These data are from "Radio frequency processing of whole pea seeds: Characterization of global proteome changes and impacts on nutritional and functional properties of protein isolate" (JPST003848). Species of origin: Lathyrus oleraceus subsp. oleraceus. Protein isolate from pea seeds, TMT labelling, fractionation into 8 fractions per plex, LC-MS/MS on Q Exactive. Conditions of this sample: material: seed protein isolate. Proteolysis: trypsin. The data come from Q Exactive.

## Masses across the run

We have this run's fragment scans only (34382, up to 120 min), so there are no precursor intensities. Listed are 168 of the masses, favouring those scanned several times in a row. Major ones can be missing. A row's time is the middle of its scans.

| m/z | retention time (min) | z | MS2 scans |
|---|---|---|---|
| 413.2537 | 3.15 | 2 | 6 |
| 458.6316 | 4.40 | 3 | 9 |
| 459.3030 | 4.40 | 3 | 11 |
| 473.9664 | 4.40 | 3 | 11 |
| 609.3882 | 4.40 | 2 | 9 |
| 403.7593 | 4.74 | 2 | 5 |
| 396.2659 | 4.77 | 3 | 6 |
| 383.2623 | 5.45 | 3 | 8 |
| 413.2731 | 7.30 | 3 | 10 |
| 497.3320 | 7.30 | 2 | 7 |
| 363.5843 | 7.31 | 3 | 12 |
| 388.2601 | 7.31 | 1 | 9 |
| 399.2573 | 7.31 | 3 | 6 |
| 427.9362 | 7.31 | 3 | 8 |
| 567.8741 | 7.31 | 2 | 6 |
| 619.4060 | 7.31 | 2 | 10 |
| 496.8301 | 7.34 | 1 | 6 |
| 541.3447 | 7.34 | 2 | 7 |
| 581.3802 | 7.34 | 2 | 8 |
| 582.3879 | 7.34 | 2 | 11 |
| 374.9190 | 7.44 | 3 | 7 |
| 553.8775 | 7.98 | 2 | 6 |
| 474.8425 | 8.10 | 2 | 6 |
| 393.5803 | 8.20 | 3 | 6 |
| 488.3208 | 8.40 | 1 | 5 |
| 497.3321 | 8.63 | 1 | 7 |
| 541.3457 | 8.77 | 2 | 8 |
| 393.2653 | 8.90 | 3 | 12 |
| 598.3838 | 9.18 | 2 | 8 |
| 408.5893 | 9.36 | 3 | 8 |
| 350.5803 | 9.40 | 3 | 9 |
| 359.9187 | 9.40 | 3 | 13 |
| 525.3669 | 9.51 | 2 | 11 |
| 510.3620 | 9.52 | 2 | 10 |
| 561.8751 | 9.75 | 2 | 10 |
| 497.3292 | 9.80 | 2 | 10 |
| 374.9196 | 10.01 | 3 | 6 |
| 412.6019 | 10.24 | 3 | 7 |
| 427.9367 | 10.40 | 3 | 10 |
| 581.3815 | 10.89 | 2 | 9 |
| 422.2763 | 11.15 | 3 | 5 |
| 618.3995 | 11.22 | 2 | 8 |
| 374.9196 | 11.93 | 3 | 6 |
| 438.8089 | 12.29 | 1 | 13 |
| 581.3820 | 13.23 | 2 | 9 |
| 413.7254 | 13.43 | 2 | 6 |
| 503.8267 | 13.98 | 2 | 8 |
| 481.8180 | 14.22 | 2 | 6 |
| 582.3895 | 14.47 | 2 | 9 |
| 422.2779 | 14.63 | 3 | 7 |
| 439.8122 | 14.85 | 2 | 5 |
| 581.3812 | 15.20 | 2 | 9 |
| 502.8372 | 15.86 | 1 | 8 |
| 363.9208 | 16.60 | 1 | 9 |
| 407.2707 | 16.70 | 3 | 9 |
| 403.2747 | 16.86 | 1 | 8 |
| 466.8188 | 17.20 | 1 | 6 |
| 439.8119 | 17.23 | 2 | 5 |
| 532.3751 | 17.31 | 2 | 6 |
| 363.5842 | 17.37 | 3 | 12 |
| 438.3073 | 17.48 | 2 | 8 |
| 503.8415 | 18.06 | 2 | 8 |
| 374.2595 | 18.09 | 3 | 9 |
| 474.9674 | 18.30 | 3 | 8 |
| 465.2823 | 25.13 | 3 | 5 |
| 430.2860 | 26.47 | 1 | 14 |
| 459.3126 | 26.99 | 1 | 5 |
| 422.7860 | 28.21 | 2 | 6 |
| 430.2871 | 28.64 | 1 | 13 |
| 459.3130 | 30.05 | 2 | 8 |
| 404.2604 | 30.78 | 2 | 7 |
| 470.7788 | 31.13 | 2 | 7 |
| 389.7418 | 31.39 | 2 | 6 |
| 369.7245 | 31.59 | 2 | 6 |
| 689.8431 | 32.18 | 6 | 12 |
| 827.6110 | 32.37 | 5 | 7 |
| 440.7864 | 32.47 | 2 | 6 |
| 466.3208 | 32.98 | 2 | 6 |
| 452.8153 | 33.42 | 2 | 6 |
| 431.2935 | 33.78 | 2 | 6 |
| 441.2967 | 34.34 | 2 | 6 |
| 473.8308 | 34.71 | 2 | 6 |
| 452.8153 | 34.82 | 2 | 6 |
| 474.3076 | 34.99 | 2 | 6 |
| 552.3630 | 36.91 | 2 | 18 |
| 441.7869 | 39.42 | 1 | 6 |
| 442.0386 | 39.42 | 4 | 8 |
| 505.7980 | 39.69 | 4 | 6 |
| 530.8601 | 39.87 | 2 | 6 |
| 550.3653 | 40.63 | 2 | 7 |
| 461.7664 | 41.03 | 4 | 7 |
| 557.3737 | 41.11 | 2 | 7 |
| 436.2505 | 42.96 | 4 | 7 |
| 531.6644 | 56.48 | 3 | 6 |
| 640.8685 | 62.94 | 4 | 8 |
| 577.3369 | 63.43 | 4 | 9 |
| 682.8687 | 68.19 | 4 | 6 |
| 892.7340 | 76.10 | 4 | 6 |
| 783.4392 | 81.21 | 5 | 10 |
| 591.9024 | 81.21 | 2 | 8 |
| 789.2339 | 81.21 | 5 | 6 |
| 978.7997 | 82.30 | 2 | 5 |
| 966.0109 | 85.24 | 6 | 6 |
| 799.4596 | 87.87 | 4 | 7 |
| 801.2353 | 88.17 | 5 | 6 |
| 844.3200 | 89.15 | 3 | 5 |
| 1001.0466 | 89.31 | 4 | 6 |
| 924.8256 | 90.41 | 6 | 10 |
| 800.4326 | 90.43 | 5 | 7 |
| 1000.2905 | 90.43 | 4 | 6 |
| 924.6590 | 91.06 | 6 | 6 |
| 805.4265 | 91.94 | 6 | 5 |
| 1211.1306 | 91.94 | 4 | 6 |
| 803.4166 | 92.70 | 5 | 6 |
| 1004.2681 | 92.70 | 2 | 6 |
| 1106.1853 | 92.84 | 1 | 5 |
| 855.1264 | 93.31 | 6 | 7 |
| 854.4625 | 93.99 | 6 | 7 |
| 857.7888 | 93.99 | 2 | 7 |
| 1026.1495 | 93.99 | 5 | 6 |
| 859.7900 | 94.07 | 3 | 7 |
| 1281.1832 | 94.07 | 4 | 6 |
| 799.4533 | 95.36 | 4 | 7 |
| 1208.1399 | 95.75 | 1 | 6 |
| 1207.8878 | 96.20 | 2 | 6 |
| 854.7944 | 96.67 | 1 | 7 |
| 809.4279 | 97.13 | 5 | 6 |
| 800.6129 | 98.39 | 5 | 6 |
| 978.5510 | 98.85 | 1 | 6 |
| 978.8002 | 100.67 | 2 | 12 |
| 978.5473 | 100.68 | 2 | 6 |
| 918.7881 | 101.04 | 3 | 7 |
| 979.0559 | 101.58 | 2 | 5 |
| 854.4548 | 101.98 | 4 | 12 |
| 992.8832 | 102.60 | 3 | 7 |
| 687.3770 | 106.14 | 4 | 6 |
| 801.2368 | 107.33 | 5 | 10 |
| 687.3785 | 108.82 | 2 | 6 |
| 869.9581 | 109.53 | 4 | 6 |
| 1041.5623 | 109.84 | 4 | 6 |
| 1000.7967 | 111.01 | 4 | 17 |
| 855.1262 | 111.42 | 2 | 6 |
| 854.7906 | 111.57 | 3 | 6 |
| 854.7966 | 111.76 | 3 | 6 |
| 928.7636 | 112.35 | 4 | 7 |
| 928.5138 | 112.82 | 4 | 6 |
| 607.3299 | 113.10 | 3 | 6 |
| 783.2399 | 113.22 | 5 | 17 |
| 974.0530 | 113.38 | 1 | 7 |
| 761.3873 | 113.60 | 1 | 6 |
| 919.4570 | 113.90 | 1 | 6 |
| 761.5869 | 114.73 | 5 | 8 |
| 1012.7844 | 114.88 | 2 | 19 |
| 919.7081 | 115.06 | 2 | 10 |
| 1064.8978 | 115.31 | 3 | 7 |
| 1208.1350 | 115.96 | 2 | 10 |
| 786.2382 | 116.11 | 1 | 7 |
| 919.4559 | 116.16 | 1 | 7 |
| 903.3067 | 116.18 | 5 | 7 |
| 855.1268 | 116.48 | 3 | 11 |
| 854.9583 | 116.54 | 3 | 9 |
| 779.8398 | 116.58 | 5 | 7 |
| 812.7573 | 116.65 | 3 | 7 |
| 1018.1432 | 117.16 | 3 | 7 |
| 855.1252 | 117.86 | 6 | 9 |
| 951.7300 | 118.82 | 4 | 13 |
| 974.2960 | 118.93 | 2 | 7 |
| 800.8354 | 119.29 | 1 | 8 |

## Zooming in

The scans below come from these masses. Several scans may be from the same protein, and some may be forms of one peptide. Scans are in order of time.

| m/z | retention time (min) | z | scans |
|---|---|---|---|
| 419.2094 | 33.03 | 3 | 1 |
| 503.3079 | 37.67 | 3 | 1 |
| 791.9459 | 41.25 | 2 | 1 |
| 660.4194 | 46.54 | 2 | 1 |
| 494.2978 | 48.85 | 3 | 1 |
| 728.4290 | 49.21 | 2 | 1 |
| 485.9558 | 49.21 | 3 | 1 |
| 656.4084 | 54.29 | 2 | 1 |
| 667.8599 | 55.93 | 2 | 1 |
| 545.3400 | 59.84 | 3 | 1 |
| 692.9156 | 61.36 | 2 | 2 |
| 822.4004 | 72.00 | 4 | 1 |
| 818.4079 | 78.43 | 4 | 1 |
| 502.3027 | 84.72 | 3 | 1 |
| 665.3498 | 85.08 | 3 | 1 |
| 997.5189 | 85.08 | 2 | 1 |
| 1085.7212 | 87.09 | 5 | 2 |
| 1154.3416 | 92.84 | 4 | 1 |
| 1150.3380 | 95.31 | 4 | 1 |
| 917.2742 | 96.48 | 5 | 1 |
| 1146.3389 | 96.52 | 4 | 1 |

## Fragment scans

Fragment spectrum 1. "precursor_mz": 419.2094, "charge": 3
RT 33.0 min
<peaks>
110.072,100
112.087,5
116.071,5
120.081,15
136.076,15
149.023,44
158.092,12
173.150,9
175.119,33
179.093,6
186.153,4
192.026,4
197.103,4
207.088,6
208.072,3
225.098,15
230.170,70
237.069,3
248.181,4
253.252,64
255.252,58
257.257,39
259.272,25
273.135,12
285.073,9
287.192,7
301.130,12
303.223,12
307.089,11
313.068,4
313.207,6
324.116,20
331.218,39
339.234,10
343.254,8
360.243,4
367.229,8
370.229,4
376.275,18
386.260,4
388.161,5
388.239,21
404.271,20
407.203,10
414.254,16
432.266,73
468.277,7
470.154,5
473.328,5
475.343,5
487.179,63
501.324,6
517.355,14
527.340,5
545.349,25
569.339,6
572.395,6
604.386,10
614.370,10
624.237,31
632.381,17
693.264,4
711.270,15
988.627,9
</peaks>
Peptide call: [+229.1629]-TTLSHYC[+45.9877]R, strong, 90%
Source protein: Ribulose bisphosphate carboxylase large chain (rbcL, P04717)
Assignments:
  175.119 y1
  324.116 y2
  487.179 y3
  624.237 y4
  711.270 y5
  331.218 b1
  432.266 b2
  545.349 b3
  632.381 b4
  158.092 y1-NH3
  307.089 y2-NH3
  470.154 y3-NH3
  693.264 y5-H2O
  414.254 b2-H2O
  527.340 b3-H2O
  614.370 b4-H2O
  303.223 a1
  404.271 a2
  517.355 a3
  604.386 a4
  197.103 int SH-CO
  207.088 int SH-H2O
  225.098 int SH
  273.135 int HY-CO
  285.073 int YC[+45.9877]-CO
  301.130 int HY
  313.068 int YC[+45.9877]
  388.161 int SHY
  110.072 H immonium
  112.087 R-NH3 immonium
  136.076 Y immonium
  230.170 intact tag

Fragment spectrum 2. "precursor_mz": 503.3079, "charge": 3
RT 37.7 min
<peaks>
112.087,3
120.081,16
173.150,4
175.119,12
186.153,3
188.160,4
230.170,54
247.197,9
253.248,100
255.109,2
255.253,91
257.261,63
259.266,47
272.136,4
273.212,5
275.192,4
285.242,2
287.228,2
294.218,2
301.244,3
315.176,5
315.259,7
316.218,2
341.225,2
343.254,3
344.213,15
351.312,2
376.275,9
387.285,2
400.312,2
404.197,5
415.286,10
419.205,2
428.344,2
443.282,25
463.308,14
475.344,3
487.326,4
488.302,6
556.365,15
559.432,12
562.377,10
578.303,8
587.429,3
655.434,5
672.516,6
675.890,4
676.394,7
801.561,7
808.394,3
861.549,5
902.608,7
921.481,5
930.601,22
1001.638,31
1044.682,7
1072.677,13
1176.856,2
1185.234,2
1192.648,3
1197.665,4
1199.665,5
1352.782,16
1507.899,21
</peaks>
Peptide call: [TMT6plex]-K[TMT6plex]LTEAAFNR, very strong, 99%
Source protein: protein-serine/threonine phosphatase (KIW84_052420, A0A9D4WQ20)
Assignments:
  175.119 y1
  578.303 y5
  808.394 y7
  921.481 y8
  587.429 b1
  294.218 b1++
  801.561 b3
  930.601 b4
  1001.638 b5
  1072.677 b6
  272.136 y2-NH3
  419.205 y3-NH3
  559.432 a1
  672.516 a2
  902.608 a4
  1044.682 a6
  1507.899 precursor
  112.087 R-NH3 immonium
  120.081 F immonium
  230.170 intact tag

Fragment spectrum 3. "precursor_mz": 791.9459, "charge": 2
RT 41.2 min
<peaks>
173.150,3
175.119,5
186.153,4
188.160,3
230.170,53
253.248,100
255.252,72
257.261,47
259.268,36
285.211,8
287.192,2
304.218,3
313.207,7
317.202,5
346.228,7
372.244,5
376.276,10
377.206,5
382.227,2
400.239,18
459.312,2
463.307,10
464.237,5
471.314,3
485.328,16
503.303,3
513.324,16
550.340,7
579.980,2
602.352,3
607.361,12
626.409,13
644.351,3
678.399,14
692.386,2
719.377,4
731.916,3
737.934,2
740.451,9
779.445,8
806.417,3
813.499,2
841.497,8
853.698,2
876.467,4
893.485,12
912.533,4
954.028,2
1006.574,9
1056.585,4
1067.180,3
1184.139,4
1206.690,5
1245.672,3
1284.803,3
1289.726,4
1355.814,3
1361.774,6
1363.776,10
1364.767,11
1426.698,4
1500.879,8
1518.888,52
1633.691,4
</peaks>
Peptide call: [TMT6plex]-M[Oxidation]SILNTAGSSK[TMT6plex], strong, 90%
Source protein: Alpha-1,4 glucan phosphorylase (KIW84_011729, A0A9D5BFS4)
Assignments:
  376.276 y1
  463.307 y2
  550.340 y3
  607.361 y4
  678.399 y5
  779.445 y6
  893.485 y7
  1006.574 y8
  1206.690 y10
  377.206 b1
  464.237 b2
  876.467 y7-NH3
  400.239 b2-CH4SO
  513.324 b3-CH4SO
  626.409 b4-CH4SO
  740.451 b5-CH4SO
  841.497 b6-CH4SO
  912.533 b7-CH4SO
  1056.585 b9-CH4SO
  230.170 intact tag

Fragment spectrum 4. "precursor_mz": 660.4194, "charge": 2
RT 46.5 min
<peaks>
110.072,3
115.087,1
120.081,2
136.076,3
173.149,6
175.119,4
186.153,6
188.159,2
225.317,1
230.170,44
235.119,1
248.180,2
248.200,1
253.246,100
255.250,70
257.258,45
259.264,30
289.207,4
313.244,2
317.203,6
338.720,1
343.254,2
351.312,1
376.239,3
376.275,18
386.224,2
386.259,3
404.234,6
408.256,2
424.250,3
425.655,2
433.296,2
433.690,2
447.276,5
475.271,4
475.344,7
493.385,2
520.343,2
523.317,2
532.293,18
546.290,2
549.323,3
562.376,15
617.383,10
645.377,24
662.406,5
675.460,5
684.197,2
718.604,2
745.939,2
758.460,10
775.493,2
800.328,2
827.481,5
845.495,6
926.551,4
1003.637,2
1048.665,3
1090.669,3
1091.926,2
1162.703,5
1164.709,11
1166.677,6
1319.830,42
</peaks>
Peptide call: [TMT6plex]-SSAGLISVK[TMT6plex], very strong, 99%
Source protein: SUI1 domain-containing protein (KIW84_076237, A0A9D4VVZ4)
Assignments:
  376.275 y1
  475.344 y2
  562.376 y3
  675.460 y4
  1003.637 y8
  317.203 b1
  404.234 b2
  475.271 b3
  532.293 b4
  645.377 b5
  758.460 b6
  845.495 b7
  386.259 y5-NH3++
  386.224 b2-H2O
  827.481 b7-H2O
  926.551 b8-H2O
  289.207 a1
  376.239 a2
  447.276 a3
  617.383 a5
  1319.830 precursor
  230.170 intact tag

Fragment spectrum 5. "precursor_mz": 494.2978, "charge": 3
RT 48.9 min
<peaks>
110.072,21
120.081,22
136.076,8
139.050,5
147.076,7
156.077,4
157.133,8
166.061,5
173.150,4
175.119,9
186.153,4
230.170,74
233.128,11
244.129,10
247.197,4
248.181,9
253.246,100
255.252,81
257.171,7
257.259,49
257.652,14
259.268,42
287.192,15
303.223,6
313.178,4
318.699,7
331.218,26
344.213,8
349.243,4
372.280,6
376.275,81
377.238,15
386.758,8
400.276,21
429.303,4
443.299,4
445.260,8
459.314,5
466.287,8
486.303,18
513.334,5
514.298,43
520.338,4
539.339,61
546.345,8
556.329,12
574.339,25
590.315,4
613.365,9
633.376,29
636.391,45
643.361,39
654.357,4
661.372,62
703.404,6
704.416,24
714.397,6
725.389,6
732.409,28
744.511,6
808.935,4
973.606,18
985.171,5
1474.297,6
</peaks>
Peptide call: [TMT6plex]-GISSSALPYK[TMT6plex], very strong, 99%
Source protein: Ribosomal 40S subunit protein S13, variant 2 (KIW84_042104, A0A9D4XA52)
Assignments:
  376.275 y1
  539.339 y2
  636.391 y3
  318.699 y3++
  287.192 b1
  400.276 b2
  574.339 b4
  661.372 b5
  732.409 b6
  556.329 b4-H2O
  643.361 b5-H2O
  714.397 b6-H2O
  372.280 a2
  459.314 a3
  546.345 a4
  633.376 a5
  704.416 a6
  136.076 Y immonium
  230.170 intact tag

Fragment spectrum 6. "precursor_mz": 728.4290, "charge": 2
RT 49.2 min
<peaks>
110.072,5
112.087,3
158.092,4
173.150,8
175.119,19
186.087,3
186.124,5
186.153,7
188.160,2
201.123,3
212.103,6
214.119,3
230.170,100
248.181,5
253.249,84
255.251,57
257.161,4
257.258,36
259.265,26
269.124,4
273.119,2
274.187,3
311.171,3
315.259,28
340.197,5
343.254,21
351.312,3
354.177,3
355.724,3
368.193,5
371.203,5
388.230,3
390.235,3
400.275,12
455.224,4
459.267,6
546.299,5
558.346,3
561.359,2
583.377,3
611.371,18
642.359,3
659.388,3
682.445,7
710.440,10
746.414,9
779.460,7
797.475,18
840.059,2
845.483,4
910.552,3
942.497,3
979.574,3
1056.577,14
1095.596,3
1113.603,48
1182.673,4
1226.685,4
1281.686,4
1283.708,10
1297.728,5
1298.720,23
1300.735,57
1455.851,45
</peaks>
Peptide call: [TMT6plex]-IGPNVSISANVR, very strong, 99%
Source protein: Uncharacterized protein (KIW84_012013, A0A9D5BGI8)
Assignments:
  175.119 y1
  274.187 y2
  388.230 y3
  459.267 y4
  546.299 y5
  659.388 y6
  746.414 y7
  845.483 y8
  1056.577 y10
  1113.603 y11
  343.254 b1
  400.275 b2
  611.371 b4
  710.440 b5
  797.475 b6
  910.552 b7
  1182.673 b10
  158.092 y1-NH3
  257.161 y2-NH3
  371.203 y3-NH3
  642.359 y6-NH3
  942.497 y9-NH3
  1095.596 y11-H2O
  779.460 b6-H2O
  979.574 b8-H2O
  315.259 a1
  583.377 a4
  682.445 a5
  1455.851 precursor
  269.124 int GPN
  273.119 int SAN
  311.171 int PNV
  368.193 int GPNV
  112.087 R-NH3 immonium
  230.170 intact tag

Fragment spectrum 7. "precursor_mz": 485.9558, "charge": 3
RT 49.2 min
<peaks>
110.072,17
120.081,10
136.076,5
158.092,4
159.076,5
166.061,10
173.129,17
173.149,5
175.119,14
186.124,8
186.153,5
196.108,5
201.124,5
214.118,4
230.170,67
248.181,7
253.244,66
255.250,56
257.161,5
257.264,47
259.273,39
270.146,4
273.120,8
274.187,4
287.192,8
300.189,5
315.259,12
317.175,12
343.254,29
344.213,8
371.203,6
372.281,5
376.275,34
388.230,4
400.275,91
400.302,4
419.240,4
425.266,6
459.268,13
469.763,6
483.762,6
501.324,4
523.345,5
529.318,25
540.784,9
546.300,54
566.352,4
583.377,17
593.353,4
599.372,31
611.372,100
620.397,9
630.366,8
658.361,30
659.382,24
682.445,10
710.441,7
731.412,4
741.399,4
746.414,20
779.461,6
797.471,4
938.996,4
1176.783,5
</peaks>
The same neutral mass as scan 6, in a different charge state and at about the same time. The peaks in common include that scan's b6, y1, y2, y3, y4, y5, y6 and y7.
Peptide call: [TMT6plex]-IGPNVSISANVR, very strong, 99%
Source protein: Uncharacterized protein (KIW84_012013, A0A9D5BGI8)
Assignments:
  175.119 y1
  274.187 y2
  388.230 y3
  459.268 y4
  546.300 y5
  659.382 y6
  746.414 y7
  343.254 b1
  400.275 b2
  611.372 b4
  710.441 b5
  797.471 b6
  158.092 y1-NH3
  257.161 y2-NH3
  371.203 y3-NH3
  779.461 b6-H2O
  315.259 a1
  372.281 a2
  583.377 a4
  682.445 a5
  273.120 int SAN
  300.189 int VSI
  230.170 intact tag

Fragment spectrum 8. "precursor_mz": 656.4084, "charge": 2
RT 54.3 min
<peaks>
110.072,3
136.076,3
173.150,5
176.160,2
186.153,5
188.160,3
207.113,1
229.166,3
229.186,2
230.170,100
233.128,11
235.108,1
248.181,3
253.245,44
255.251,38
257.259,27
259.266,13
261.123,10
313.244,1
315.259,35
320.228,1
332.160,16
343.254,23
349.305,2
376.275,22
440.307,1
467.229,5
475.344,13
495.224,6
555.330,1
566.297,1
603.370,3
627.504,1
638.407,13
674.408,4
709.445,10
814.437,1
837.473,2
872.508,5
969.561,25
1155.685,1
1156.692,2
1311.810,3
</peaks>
Peptide call: [TMT6plex]-IPYAYVK[TMT6plex], very strong, 99%
Source protein: Ribulose bisphosphate carboxylase large chain (rbcL, P04717)
Assignments:
  376.275 y1
  475.344 y2
  638.407 y3
  709.445 y4
  872.508 y5
  969.561 y6
  343.254 b1
  440.307 b2
  603.370 b3
  674.408 b4
  837.473 b5
  315.259 a1
  1311.810 precursor
  332.160 int PYA
  495.224 int PYAY
  136.076 Y immonium
  230.170 intact tag

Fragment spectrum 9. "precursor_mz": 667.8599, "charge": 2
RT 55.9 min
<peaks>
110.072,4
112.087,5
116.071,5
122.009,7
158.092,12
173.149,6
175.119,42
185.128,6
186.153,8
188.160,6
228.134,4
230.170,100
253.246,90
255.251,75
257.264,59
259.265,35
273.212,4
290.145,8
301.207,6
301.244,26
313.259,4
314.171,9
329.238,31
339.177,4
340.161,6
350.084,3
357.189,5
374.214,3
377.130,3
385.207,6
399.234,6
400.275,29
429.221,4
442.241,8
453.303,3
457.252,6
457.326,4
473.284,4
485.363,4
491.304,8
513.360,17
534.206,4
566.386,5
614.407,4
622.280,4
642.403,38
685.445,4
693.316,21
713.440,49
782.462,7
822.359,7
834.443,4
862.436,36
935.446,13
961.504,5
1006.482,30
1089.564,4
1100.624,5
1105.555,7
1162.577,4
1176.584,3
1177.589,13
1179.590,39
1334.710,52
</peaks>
Peptide call: [+229.1629]-VALEAC[+45.9877]VQAR, strong, 90%
Source protein: Ribulose bisphosphate carboxylase large chain (rbcL, P04717)
Assignments:
  175.119 y1
  374.214 y3
  473.284 y4
  622.280 y5
  693.316 y6
  822.359 y7
  935.446 y8
  1006.482 y9
  329.238 b1
  400.275 b2
  513.360 b3
  642.403 b4
  713.440 b5
  862.436 b6
  961.504 b7
  1089.564 b8
  158.092 y1-NH3
  357.189 y3-NH3
  301.244 a1
  485.363 a3
  614.407 a4
  685.445 a5
  834.443 a6
  1334.710 precursor
  314.171 int ALE
  350.084 int EAC[+45.9877]
  377.130 int C[+45.9877]VQ
  385.207 int ALEA
  112.087 R-NH3 immonium
  230.170 intact tag

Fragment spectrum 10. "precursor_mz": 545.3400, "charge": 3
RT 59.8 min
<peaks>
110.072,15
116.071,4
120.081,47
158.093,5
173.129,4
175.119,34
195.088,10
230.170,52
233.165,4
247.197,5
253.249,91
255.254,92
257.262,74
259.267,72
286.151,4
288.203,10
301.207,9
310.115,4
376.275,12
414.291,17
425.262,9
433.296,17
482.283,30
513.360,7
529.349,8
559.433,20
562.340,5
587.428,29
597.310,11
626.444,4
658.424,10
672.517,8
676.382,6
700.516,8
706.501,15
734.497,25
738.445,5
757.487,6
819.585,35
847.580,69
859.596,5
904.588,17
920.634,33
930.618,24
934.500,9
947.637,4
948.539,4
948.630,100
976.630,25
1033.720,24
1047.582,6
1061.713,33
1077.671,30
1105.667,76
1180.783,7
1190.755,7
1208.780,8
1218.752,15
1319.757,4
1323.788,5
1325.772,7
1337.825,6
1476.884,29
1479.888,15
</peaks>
Peptide call: [TMT6plex]-K[TMT6plex]LFEEILQR, very strong, 99%
Source protein: Chloroplast lumen common family protein (KIW84_031785, A0A9D5B0S9)
Assignments:
  175.119 y1
  529.349 y4
  934.500 y7
  1047.582 y8
  587.428 b1
  700.516 b2
  847.580 b3
  976.630 b4
  1105.667 b5
  1218.752 b6
  158.093 y1-NH3
  286.151 y2-NH3
  559.433 a1
  672.517 a2
  819.585 a3
  948.630 a4
  1077.671 a5
  1190.755 a6
  120.081 F immonium
  230.170 intact tag

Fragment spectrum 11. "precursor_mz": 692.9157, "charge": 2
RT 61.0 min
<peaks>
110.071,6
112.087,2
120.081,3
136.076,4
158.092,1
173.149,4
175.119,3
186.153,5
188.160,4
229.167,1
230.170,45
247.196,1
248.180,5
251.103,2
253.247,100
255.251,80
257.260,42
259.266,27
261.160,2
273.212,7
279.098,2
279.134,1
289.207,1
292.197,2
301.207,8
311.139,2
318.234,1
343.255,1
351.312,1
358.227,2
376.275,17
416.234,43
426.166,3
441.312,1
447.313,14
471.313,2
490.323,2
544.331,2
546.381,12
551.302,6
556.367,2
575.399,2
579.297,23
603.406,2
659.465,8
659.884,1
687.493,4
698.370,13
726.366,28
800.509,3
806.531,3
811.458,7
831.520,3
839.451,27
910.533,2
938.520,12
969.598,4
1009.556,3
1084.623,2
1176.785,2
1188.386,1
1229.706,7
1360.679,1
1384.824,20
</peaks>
Peptide call: [TMT6plex]-ADYFLVAK[TMT6plex], very strong, 99%
Source protein: Alpha-1,4 glucan phosphorylase (KIW84_011729, A0A9D5BFS4)
Assignments:
  376.275 y1
  447.313 y2
  546.381 y3
  659.465 y4
  806.531 y5
  969.598 y6
  1084.623 y7
  301.207 b1
  416.234 b2
  579.297 b3
  726.366 b4
  839.451 b5
  938.520 b6
  1009.556 b7
  273.212 a1
  551.302 a3
  698.370 a4
  811.458 a5
  1384.824 precursor
  426.166 int DYF
  120.081 F immonium
  136.076 Y immonium
  230.170 intact tag

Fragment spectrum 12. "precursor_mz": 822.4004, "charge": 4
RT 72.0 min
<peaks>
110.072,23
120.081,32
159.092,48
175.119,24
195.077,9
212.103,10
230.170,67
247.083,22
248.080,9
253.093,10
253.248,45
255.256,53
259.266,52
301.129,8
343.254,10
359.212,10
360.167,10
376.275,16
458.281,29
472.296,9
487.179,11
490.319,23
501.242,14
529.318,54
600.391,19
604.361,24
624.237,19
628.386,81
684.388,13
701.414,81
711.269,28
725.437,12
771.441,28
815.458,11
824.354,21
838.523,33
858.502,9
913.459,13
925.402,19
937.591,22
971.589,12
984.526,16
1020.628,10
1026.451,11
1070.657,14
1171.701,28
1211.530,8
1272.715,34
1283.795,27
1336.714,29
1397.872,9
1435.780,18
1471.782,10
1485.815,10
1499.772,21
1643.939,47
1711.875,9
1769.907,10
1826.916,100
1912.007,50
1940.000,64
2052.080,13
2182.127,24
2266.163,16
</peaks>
Compared with scan 1, this peptide measures about 2030.97 Da heavier. Shared peaks include scan 1's y1, y3, y4 and y5.
Peptide call: [+229.1629]-ELGVPIVM[+15.9949]HDYLTGGFTANTTLSHYC[+45.9877]R, strong, 90%
Source protein: Ribulose bisphosphate carboxylase large chain (rbcL, P04717)
Assignments:
  175.119 y1
  487.179 y3
  624.237 y4
  711.269 y5
  824.354 y6
  925.402 y7
  1026.451 y8
  1211.530 y10
  359.212 b1
  472.296 b2
  529.318 b3
  628.386 b4
  725.437 b5
  838.523 b6
  937.591 b7
  1336.714 b10
  1499.772 b11
  1020.628 b8-CH4SO
  1272.715 b10-CH4SO
  1435.780 b11-CH4SO
  600.391 a4
  1471.782 a11
  501.242 int LSHY
  110.072 H immonium
  120.081 F immonium
  230.170 intact tag
Further peaks fit a co-eluting peptide: [TMT6plex]-LDALEPDNRIESEGGLIETWNPNNK[TMT6plex]/4 at m/z 821.43, with y1 376.275, b2 458.281, y2 490.319, y3 604.361, y4 701.414, b5 771.441, y5 815.458, b13 1711.875, b17 2052.080

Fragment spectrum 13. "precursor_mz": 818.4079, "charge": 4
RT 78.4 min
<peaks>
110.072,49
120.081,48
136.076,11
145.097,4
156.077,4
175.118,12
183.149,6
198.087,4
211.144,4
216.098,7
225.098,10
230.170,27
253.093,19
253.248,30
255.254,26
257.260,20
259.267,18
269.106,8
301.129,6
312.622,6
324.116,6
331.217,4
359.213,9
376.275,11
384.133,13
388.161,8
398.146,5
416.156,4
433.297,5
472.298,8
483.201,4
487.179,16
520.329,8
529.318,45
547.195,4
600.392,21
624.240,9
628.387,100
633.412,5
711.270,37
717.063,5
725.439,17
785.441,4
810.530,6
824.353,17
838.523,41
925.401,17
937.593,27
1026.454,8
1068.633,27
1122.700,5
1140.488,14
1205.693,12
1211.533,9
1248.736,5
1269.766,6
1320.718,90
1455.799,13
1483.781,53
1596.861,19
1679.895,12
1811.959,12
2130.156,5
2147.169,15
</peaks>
Against scan 12, this peptide measures about 15.97 Da lighter. The peaks in common include scan 12's y1, y3, y4, y5, y6, y7, y8 and y10. Moved by the same mass: scan 12's b10 to 1320.718, b11 to 1483.781.
Peptide call: [+229.1629]-ELGVPIVMHDYLTGGFTANTTLSHYC[+45.9877]R, strong, 90%
Source protein: Ribulose bisphosphate carboxylase large chain (rbcL, P04717)
Assignments:
  175.118 y1
  324.116 y2
  487.179 y3
  624.240 y4
  312.622 y4++
  711.270 y5
  824.353 y6
  925.401 y7
  1026.454 y8
  1140.488 y9
  1211.533 y10
  359.213 b1
  472.298 b2
  529.318 b3
  628.387 b4
  725.439 b5
  838.523 b6
  937.593 b7
  1068.633 b8
  1205.693 b9
  1320.718 b10
  1483.781 b11
  1596.861 b12
  1811.959 b15
  1679.895 b13-H2O
  331.217 a1
  600.392 a4
  810.530 a6
  183.149 int PI-CO
  198.087 int NT-H2O
  211.144 int PI
  216.098 int NT
  225.098 int SH
  253.093 int HD
  269.106 int MH
  301.129 int HY
  384.133 int MHD
  388.161 int SHY
  416.156 int HDY
  483.201 int VMHD
  547.195 int MHDY
  110.072 H immonium
  120.081 F immonium
  136.076 Y immonium
  230.170 intact tag

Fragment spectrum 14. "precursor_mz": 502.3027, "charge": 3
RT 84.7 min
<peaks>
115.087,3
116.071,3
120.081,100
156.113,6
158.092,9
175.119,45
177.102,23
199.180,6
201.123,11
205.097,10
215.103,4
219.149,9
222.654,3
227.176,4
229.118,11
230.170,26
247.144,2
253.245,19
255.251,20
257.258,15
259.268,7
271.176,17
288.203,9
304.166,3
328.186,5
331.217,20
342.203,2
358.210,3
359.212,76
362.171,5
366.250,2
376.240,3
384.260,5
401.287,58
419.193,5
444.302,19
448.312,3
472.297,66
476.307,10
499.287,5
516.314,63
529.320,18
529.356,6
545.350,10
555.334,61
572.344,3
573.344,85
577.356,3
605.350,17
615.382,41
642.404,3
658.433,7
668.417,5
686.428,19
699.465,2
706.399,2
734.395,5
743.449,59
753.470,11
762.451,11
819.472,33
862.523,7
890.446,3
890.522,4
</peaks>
Peptide call: [TMT6plex]-EITLGFVDLLR, very strong, 99%
Source protein: Ribulose bisphosphate carboxylase large chain (rbcL, P04717)
Assignments:
  175.119 y1
  288.203 y2
  401.287 y3
  516.314 y4
  615.382 y5
  762.451 y6
  819.472 y7
  359.212 b1
  472.297 b2
  573.344 b3
  686.428 b4
  743.449 b5
  890.522 b6
  158.092 y1-NH3
  271.176 y2-NH3
  384.260 y3-NH3
  499.287 y4-NH3
  555.334 b3-H2O
  668.417 b4-H2O
  331.217 a1
  444.302 a2
  545.350 a3
  658.433 a4
  862.523 a6
  177.102 int GF-CO
  199.180 int LL-CO
  201.123 int DL-CO
  205.097 int GF
  215.103 int VD
  219.149 int FV-CO
  227.176 int LL
  229.118 int DL
  247.144 int FV
  304.166 int GFV
  328.186 int VDL
  342.203 int DLL
  362.171 int FVD
  419.193 int GFVD
  120.081 F immonium
  230.170 intact tag

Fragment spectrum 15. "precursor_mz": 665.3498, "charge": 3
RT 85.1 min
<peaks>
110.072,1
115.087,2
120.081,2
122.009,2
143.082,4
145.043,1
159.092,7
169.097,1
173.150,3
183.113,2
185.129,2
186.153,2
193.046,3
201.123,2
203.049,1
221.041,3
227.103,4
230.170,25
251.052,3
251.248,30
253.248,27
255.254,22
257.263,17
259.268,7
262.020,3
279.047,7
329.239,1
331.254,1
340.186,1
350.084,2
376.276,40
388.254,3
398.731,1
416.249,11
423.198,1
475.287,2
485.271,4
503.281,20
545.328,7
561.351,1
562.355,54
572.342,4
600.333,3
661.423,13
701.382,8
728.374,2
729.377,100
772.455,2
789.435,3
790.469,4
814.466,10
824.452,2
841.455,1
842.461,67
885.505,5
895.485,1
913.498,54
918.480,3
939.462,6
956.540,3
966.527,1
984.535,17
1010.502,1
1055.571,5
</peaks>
Peptide call: [+229.1629]-WSPELAAAC[+45.9877]EVWK[+229.1629], strong, 90%
Source protein: Ribulose bisphosphate carboxylase large chain (rbcL, P04717)
Assignments:
  376.276 y1
  562.355 y2
  661.423 y3
  790.469 y4
  939.462 y5
  1010.502 y6
  416.249 b1
  503.281 b2
  600.333 b3
  729.377 b4
  842.461 b5
  913.498 b6
  984.535 b7
  1055.571 b8
  545.328 y2-NH3
  772.455 y4-H2O
  485.271 b2-H2O
  824.452 b5-H2O
  895.485 b6-H2O
  966.527 b7-H2O
  388.254 a1
  475.287 a2
  572.342 a3
  701.382 a4
  814.466 a5
  885.505 a6
  956.540 a7
  115.087 int AA-CO
  143.082 int AA
  185.129 int LA
  193.046 int AC[+45.9877]-CO
  221.041 int AC[+45.9877]
  227.103 int PE
  251.052 int C[+45.9877]E-CO
  279.047 int C[+45.9877]E
  340.186 int PEL
  350.084 int AC[+45.9877]E
  159.092 W immonium
  230.170 intact tag

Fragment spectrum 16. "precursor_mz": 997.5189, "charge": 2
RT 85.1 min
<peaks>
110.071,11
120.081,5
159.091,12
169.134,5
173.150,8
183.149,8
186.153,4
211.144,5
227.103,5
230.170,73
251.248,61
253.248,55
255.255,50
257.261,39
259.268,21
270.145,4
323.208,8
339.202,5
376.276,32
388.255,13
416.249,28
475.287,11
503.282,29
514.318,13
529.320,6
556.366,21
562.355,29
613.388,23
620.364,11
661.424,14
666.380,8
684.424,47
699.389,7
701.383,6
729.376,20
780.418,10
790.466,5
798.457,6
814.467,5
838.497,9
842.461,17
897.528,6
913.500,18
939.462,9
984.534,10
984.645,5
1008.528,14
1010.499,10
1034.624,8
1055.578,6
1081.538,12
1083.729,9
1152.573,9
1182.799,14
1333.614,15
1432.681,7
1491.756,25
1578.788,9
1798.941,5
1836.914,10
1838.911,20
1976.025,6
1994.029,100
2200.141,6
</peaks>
Same neutral mass as scan 15, in a different charge state and at about the same time. Recurring here: that scan's b7, b8, y1, y2, y3, y4, y5 and y6.
Peptide call: [+229.1629]-WSPELAAAC[+45.9877]EVWK[+229.1629], strong, 90%
Source protein: Ribulose bisphosphate carboxylase large chain (rbcL, P04717)
Assignments:
  376.276 y1
  562.355 y2
  661.424 y3
  790.466 y4
  939.462 y5
  1010.499 y6
  1081.538 y7
  1152.573 y8
  1491.756 y11
  1578.788 y12
  416.249 b1
  503.282 b2
  729.376 b4
  842.461 b5
  913.500 b6
  984.534 b7
  1055.578 b8
  1333.614 b10
  1432.681 b11
  388.255 a1
  475.287 a2
  701.383 a4
  814.467 a5
  1994.029 precursor
  159.091 W immonium
  230.170 intact tag

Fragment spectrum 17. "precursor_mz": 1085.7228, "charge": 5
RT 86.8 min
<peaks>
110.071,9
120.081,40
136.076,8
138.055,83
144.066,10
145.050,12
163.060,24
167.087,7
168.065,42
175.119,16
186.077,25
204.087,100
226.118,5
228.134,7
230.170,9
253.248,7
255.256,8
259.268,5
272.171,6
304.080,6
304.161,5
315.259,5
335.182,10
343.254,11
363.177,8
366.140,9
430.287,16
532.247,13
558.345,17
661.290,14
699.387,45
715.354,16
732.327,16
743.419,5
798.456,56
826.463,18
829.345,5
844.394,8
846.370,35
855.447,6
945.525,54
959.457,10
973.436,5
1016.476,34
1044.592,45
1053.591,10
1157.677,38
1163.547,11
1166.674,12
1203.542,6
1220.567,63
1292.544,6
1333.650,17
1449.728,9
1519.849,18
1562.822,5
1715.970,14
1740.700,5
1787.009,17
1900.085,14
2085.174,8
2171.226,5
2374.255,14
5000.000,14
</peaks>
Peptide call: no confident match

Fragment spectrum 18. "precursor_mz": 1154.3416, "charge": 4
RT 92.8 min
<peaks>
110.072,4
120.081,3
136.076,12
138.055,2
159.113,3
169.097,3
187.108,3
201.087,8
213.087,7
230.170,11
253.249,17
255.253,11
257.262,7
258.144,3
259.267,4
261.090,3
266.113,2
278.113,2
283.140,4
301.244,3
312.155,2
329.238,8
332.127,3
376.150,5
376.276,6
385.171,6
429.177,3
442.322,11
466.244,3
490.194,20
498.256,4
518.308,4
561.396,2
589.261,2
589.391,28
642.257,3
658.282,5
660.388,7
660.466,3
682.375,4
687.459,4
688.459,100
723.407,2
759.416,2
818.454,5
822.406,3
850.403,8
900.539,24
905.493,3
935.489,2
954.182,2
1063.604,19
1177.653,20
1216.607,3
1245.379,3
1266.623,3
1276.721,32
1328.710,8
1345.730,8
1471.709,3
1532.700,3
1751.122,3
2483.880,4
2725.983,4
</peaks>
Peptide call: [TMT6plex]-VIFVPDYNVSVAEM[Oxidation]LIPASELSQHISTAGM[Oxidation]EASGTSNMK[TMT6plex], very weak, 30%; else [TMT6plex]-VIFVPDYNVSVAEMLIPASELSQHISTAGM[Oxidation]EASGTSNM[Oxidation]K[TMT6plex], very weak, 15%; else [TMT6plex]-VIFVPDYNVSVAEM[Oxidation]LIPASELSQHISTAGMEASGTSNM[Oxidation]K[TMT6plex], very weak, 15%
The peaks do not settle the modification site.
Source protein: Alpha-1,4 glucan phosphorylase (KIW84_011729, A0A9D5BFS4), if the peptide is right
Assignments (top candidate):
  376.276 y1
  329.238 b1
  442.322 b2
  589.391 b3
  688.459 b4
  900.539 b6
  1063.604 b7
  1177.653 b8
  1276.721 b9
  935.489 y7-H2O
  1345.730 b10-H2O
  301.244 a1
  561.396 a3
  660.466 a4
  159.113 int VS-CO
  169.097 int PA
  187.108 int VS
  201.087 int AE
  213.087 int PD
  258.144 int SVA
  278.113 int YN
  312.155 int VPD
  376.150 int PDY
  385.171 int PASE
  466.244 int LSQH
  490.194 int PDYN
  498.256 int PASEL
  589.261 int PDYNV
  110.072 H immonium
  120.081 F immonium
  136.076 Y immonium
  230.170 intact tag

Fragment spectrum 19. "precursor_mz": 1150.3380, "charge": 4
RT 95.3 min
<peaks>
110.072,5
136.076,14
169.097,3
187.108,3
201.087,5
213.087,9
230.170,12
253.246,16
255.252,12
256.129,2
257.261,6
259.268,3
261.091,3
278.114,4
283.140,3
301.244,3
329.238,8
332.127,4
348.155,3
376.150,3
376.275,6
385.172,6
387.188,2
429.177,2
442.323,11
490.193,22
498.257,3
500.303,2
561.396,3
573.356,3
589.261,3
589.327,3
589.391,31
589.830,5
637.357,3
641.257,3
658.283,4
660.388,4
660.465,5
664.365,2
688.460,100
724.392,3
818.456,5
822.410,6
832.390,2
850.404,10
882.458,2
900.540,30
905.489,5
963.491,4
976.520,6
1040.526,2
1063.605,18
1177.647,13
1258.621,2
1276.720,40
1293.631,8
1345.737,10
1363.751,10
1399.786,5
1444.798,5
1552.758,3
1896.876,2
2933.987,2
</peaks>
Peptide call: [TMT6plex]-VIFVPDYNVSVAEMLIPASELSQHISTAGMEASGTSNM[Oxidation]K[TMT6plex], strong, 90%
Source protein: Alpha-1,4 glucan phosphorylase (KIW84_011729, A0A9D5BFS4)
Assignments:
  376.275 y1
  637.357 y3
  724.392 y4
  882.458 y6
  1040.526 y8
  329.238 b1
  442.323 b2
  589.391 b3
  688.460 b4
  900.540 b6
  1063.605 b7
  1177.647 b8
  1276.720 b9
  1363.751 b10
  573.356 y3-CH4SO
  660.388 y4-CH4SO
  818.456 y6-CH4SO
  905.489 y7-CH4SO
  1293.631 y11-CH4SO
  1552.758 y14-CH4SO
  1345.737 b10-H2O
  1444.798 b11-H2O
  301.244 a1
  561.396 a3
  660.465 a4
  169.097 int PA
  187.108 int VS
  201.087 int AE
  213.087 int PD
  256.129 int PAS
  261.091 int EM
  278.114 int YN
  332.127 int AEM
  376.150 int PDY
  385.172 int PASE
  387.188 int SVAE
  490.193 int PDYN
  498.257 int PASEL
  589.261 int PDYNV
  110.072 H immonium
  136.076 Y immonium
  230.170 intact tag

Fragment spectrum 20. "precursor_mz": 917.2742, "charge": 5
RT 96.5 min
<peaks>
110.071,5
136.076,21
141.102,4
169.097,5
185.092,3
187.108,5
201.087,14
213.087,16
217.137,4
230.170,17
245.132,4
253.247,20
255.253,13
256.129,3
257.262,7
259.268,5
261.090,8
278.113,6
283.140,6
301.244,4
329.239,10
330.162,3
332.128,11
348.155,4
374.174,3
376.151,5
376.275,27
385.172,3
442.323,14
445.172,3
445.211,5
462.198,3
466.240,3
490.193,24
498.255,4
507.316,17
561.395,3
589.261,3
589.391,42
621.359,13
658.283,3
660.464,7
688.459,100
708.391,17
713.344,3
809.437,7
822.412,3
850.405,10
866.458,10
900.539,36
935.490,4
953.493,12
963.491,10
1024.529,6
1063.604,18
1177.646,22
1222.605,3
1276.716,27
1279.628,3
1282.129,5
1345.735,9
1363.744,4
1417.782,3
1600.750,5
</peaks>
Compared with scan 19, this peptide measures about 15.99 Da lighter. Shared peaks include that scan's b3, b4, b6, b7, b8, b9, b10 and y1. Moved by the same mass: scan 19's y3 to 621.359, y4 to 708.391, y6 to 866.458, y8 to 1024.529.
Peptide call: [TMT6plex]-VIFVPDYNVSVAEMLIPASELSQHISTAGMEASGTSNMK[TMT6plex], very strong, 99%
Source protein: Alpha-1,4 glucan phosphorylase (KIW84_011729, A0A9D5BFS4)
Assignments:
  376.275 y1
  507.316 y2
  621.359 y3
  708.391 y4
  809.437 y5
  866.458 y6
  953.493 y7
  1024.529 y8
  1600.750 y14
  1282.129 y23++
  329.239 b1
  442.323 b2
  589.391 b3
  688.459 b4
  900.539 b6
  1063.604 b7
  1177.646 b8
  1276.716 b9
  1363.744 b10
  935.490 y7-H2O
  1345.735 b10-H2O
  301.244 a1
  561.395 a3
  660.464 a4
  141.102 int PA-CO
  169.097 int PA
  185.092 int PD-CO
  187.108 int VS
  201.087 int AE
  213.087 int PD
  217.137 int ML-CO
  245.132 int ML
  256.129 int PAS
  261.090 int EM
  278.113 int YN
  332.128 int AEM
  374.174 int EML
  376.151 int PDY
  385.172 int PASE
  445.211 int AEML
  466.240 int LSQH
  490.193 int PDYN
  498.255 int PASEL
  589.261 int PDYNV
  110.071 H immonium
  136.076 Y immonium
  230.170 intact tag

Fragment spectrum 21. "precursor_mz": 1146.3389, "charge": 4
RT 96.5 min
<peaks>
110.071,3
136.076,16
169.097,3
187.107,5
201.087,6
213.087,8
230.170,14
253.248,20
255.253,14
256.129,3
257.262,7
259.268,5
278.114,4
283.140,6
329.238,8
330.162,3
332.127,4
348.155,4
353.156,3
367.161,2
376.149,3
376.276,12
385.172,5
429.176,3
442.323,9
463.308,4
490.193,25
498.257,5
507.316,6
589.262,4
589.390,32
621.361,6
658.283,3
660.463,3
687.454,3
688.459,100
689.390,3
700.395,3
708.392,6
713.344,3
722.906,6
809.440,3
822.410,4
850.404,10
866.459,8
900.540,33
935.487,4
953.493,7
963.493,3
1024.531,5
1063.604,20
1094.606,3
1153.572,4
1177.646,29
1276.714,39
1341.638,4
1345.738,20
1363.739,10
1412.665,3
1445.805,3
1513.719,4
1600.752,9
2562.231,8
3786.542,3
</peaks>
The same neutral mass as scan 20, in a different charge state and at about the same time. Shared peaks include scan 20's y2, y3, y4, y5, y6, y7, y8 and y14.
Peptide call: [TMT6plex]-VIFVPDYNVSVAEMLIPASELSQHISTAGMEASGTSNMK[TMT6plex], very strong, 99%
Source protein: Alpha-1,4 glucan phosphorylase (KIW84_011729, A0A9D5BFS4)
Assignments:
  376.276 y1
  507.316 y2
  621.361 y3
  708.392 y4
  809.440 y5
  866.459 y6
  953.493 y7
  1024.531 y8
  1153.572 y9
  1341.638 y11
  1412.665 y12
  1513.719 y13
  1600.752 y14
  329.238 b1
  442.323 b2
  589.390 b3
  688.459 b4
  900.540 b6
  1063.604 b7
  1177.646 b8
  1276.714 b9
  1363.739 b10
  935.487 y7-H2O
  1345.738 b10-H2O
  660.463 a4
  169.097 int PA
  187.107 int VS
  201.087 int AE
  213.087 int PD
  256.129 int PAS
  278.114 int YN
  332.127 int AEM
  353.156 int SQH
  376.149 int PDY
  385.172 int PASE
  490.193 int PDYN
  498.257 int PASEL
  589.262 int PDYNV
  110.071 H immonium
  136.076 Y immonium
  230.170 intact tag

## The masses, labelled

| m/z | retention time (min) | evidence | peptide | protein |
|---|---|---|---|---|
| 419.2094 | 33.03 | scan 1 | [+229.1629]-TTLSHYC[+45.9877]R | rbcL |
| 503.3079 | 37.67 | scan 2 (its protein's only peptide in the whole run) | [TMT6plex]-K[TMT6plex]LTEAAFNR | protein-serine/threonine phosphatase (A0A9D4WQ20) (rests on one peptide) |
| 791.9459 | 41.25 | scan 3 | [TMT6plex]-M[Oxidation]SILNTAGSSK[TMT6plex] | Alpha-1,4 glucan phosphorylase (A0A9D5BFS4) |
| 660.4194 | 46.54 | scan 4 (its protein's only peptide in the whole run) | [TMT6plex]-SSAGLISVK[TMT6plex] | SUI1 domain-containing protein (A0A9D4VVZ4) (rests on one peptide) |
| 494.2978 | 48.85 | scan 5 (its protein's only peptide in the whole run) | [TMT6plex]-GISSSALPYK[TMT6plex] | Ribosomal 40S subunit protein S13, variant 2 (A0A9D4XA52) (rests on one peptide) |
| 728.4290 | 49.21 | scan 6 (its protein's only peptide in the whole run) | [TMT6plex]-IGPNVSISANVR | Uncharacterized protein (A0A9D5BGI8) (rests on one peptide) |
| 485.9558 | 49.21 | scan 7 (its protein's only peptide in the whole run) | [TMT6plex]-IGPNVSISANVR | Uncharacterized protein (A0A9D5BGI8) (rests on one peptide) |
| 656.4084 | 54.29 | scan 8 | [TMT6plex]-IPYAYVK[TMT6plex] | rbcL |
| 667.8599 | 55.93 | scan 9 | [+229.1629]-VALEAC[+45.9877]VQAR | rbcL |
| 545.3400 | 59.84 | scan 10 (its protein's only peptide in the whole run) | [TMT6plex]-K[TMT6plex]LFEEILQR | Chloroplast lumen common family protein (A0A9D5B0S9) (rests on one peptide) |
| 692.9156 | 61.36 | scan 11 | [TMT6plex]-ADYFLVAK[TMT6plex] | Alpha-1,4 glucan phosphorylase (A0A9D5BFS4) |
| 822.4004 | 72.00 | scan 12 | [+229.1629]-ELGVPIVM[+15.9949]HDYLTGGFTANTTLSHYC[+45.9877]R | rbcL |
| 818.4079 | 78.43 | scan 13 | [+229.1629]-ELGVPIVMHDYLTGGFTANTTLSHYC[+45.9877]R | rbcL |
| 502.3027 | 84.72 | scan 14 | [TMT6plex]-EITLGFVDLLR | rbcL |
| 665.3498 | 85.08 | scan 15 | [+229.1629]-WSPELAAAC[+45.9877]EVWK[+229.1629] | rbcL |
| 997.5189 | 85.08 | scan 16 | [+229.1629]-WSPELAAAC[+45.9877]EVWK[+229.1629] | rbcL |
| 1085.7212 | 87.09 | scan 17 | unlabelled | - |
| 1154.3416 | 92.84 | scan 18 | [TMT6plex]-VIFVPDYNVSVAEM[Oxidation]LIPASELSQHISTAGM[Oxidation]EASGTSNMK[TMT6plex] (only a guess) | Alpha-1,4 glucan phosphorylase (A0A9D5BFS4), if the peptide is right |
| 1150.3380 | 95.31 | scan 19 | [TMT6plex]-VIFVPDYNVSVAEMLIPASELSQHISTAGMEASGTSNM[Oxidation]K[TMT6plex] | Alpha-1,4 glucan phosphorylase (A0A9D5BFS4) |
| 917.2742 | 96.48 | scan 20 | [TMT6plex]-VIFVPDYNVSVAEMLIPASELSQHISTAGMEASGTSNMK[TMT6plex] | Alpha-1,4 glucan phosphorylase (A0A9D5BFS4) |
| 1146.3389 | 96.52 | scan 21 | [TMT6plex]-VIFVPDYNVSVAEMLIPASELSQHISTAGMEASGTSNMK[TMT6plex] | Alpha-1,4 glucan phosphorylase (A0A9D5BFS4) |

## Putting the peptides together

- Scans 1, 8, 9, 12, 13, 14, 15 and 16: 6 peptides of Ribulose bisphosphate carboxylase large chain (rbcL, P04717). These scans cover residues 140-146, 259-285, 340-350, 422-431 and 451-463 of its 475 residues.
- Scans 3, 11, 19, 20 and 21: 3 peptides of Alpha-1,4 glucan phosphorylase (KIW84_011729, A0A9D5BFS4). These scans cover residues 803-841, 930-937 and 962-972 of its 995 residues. Scan 18 may belong here too.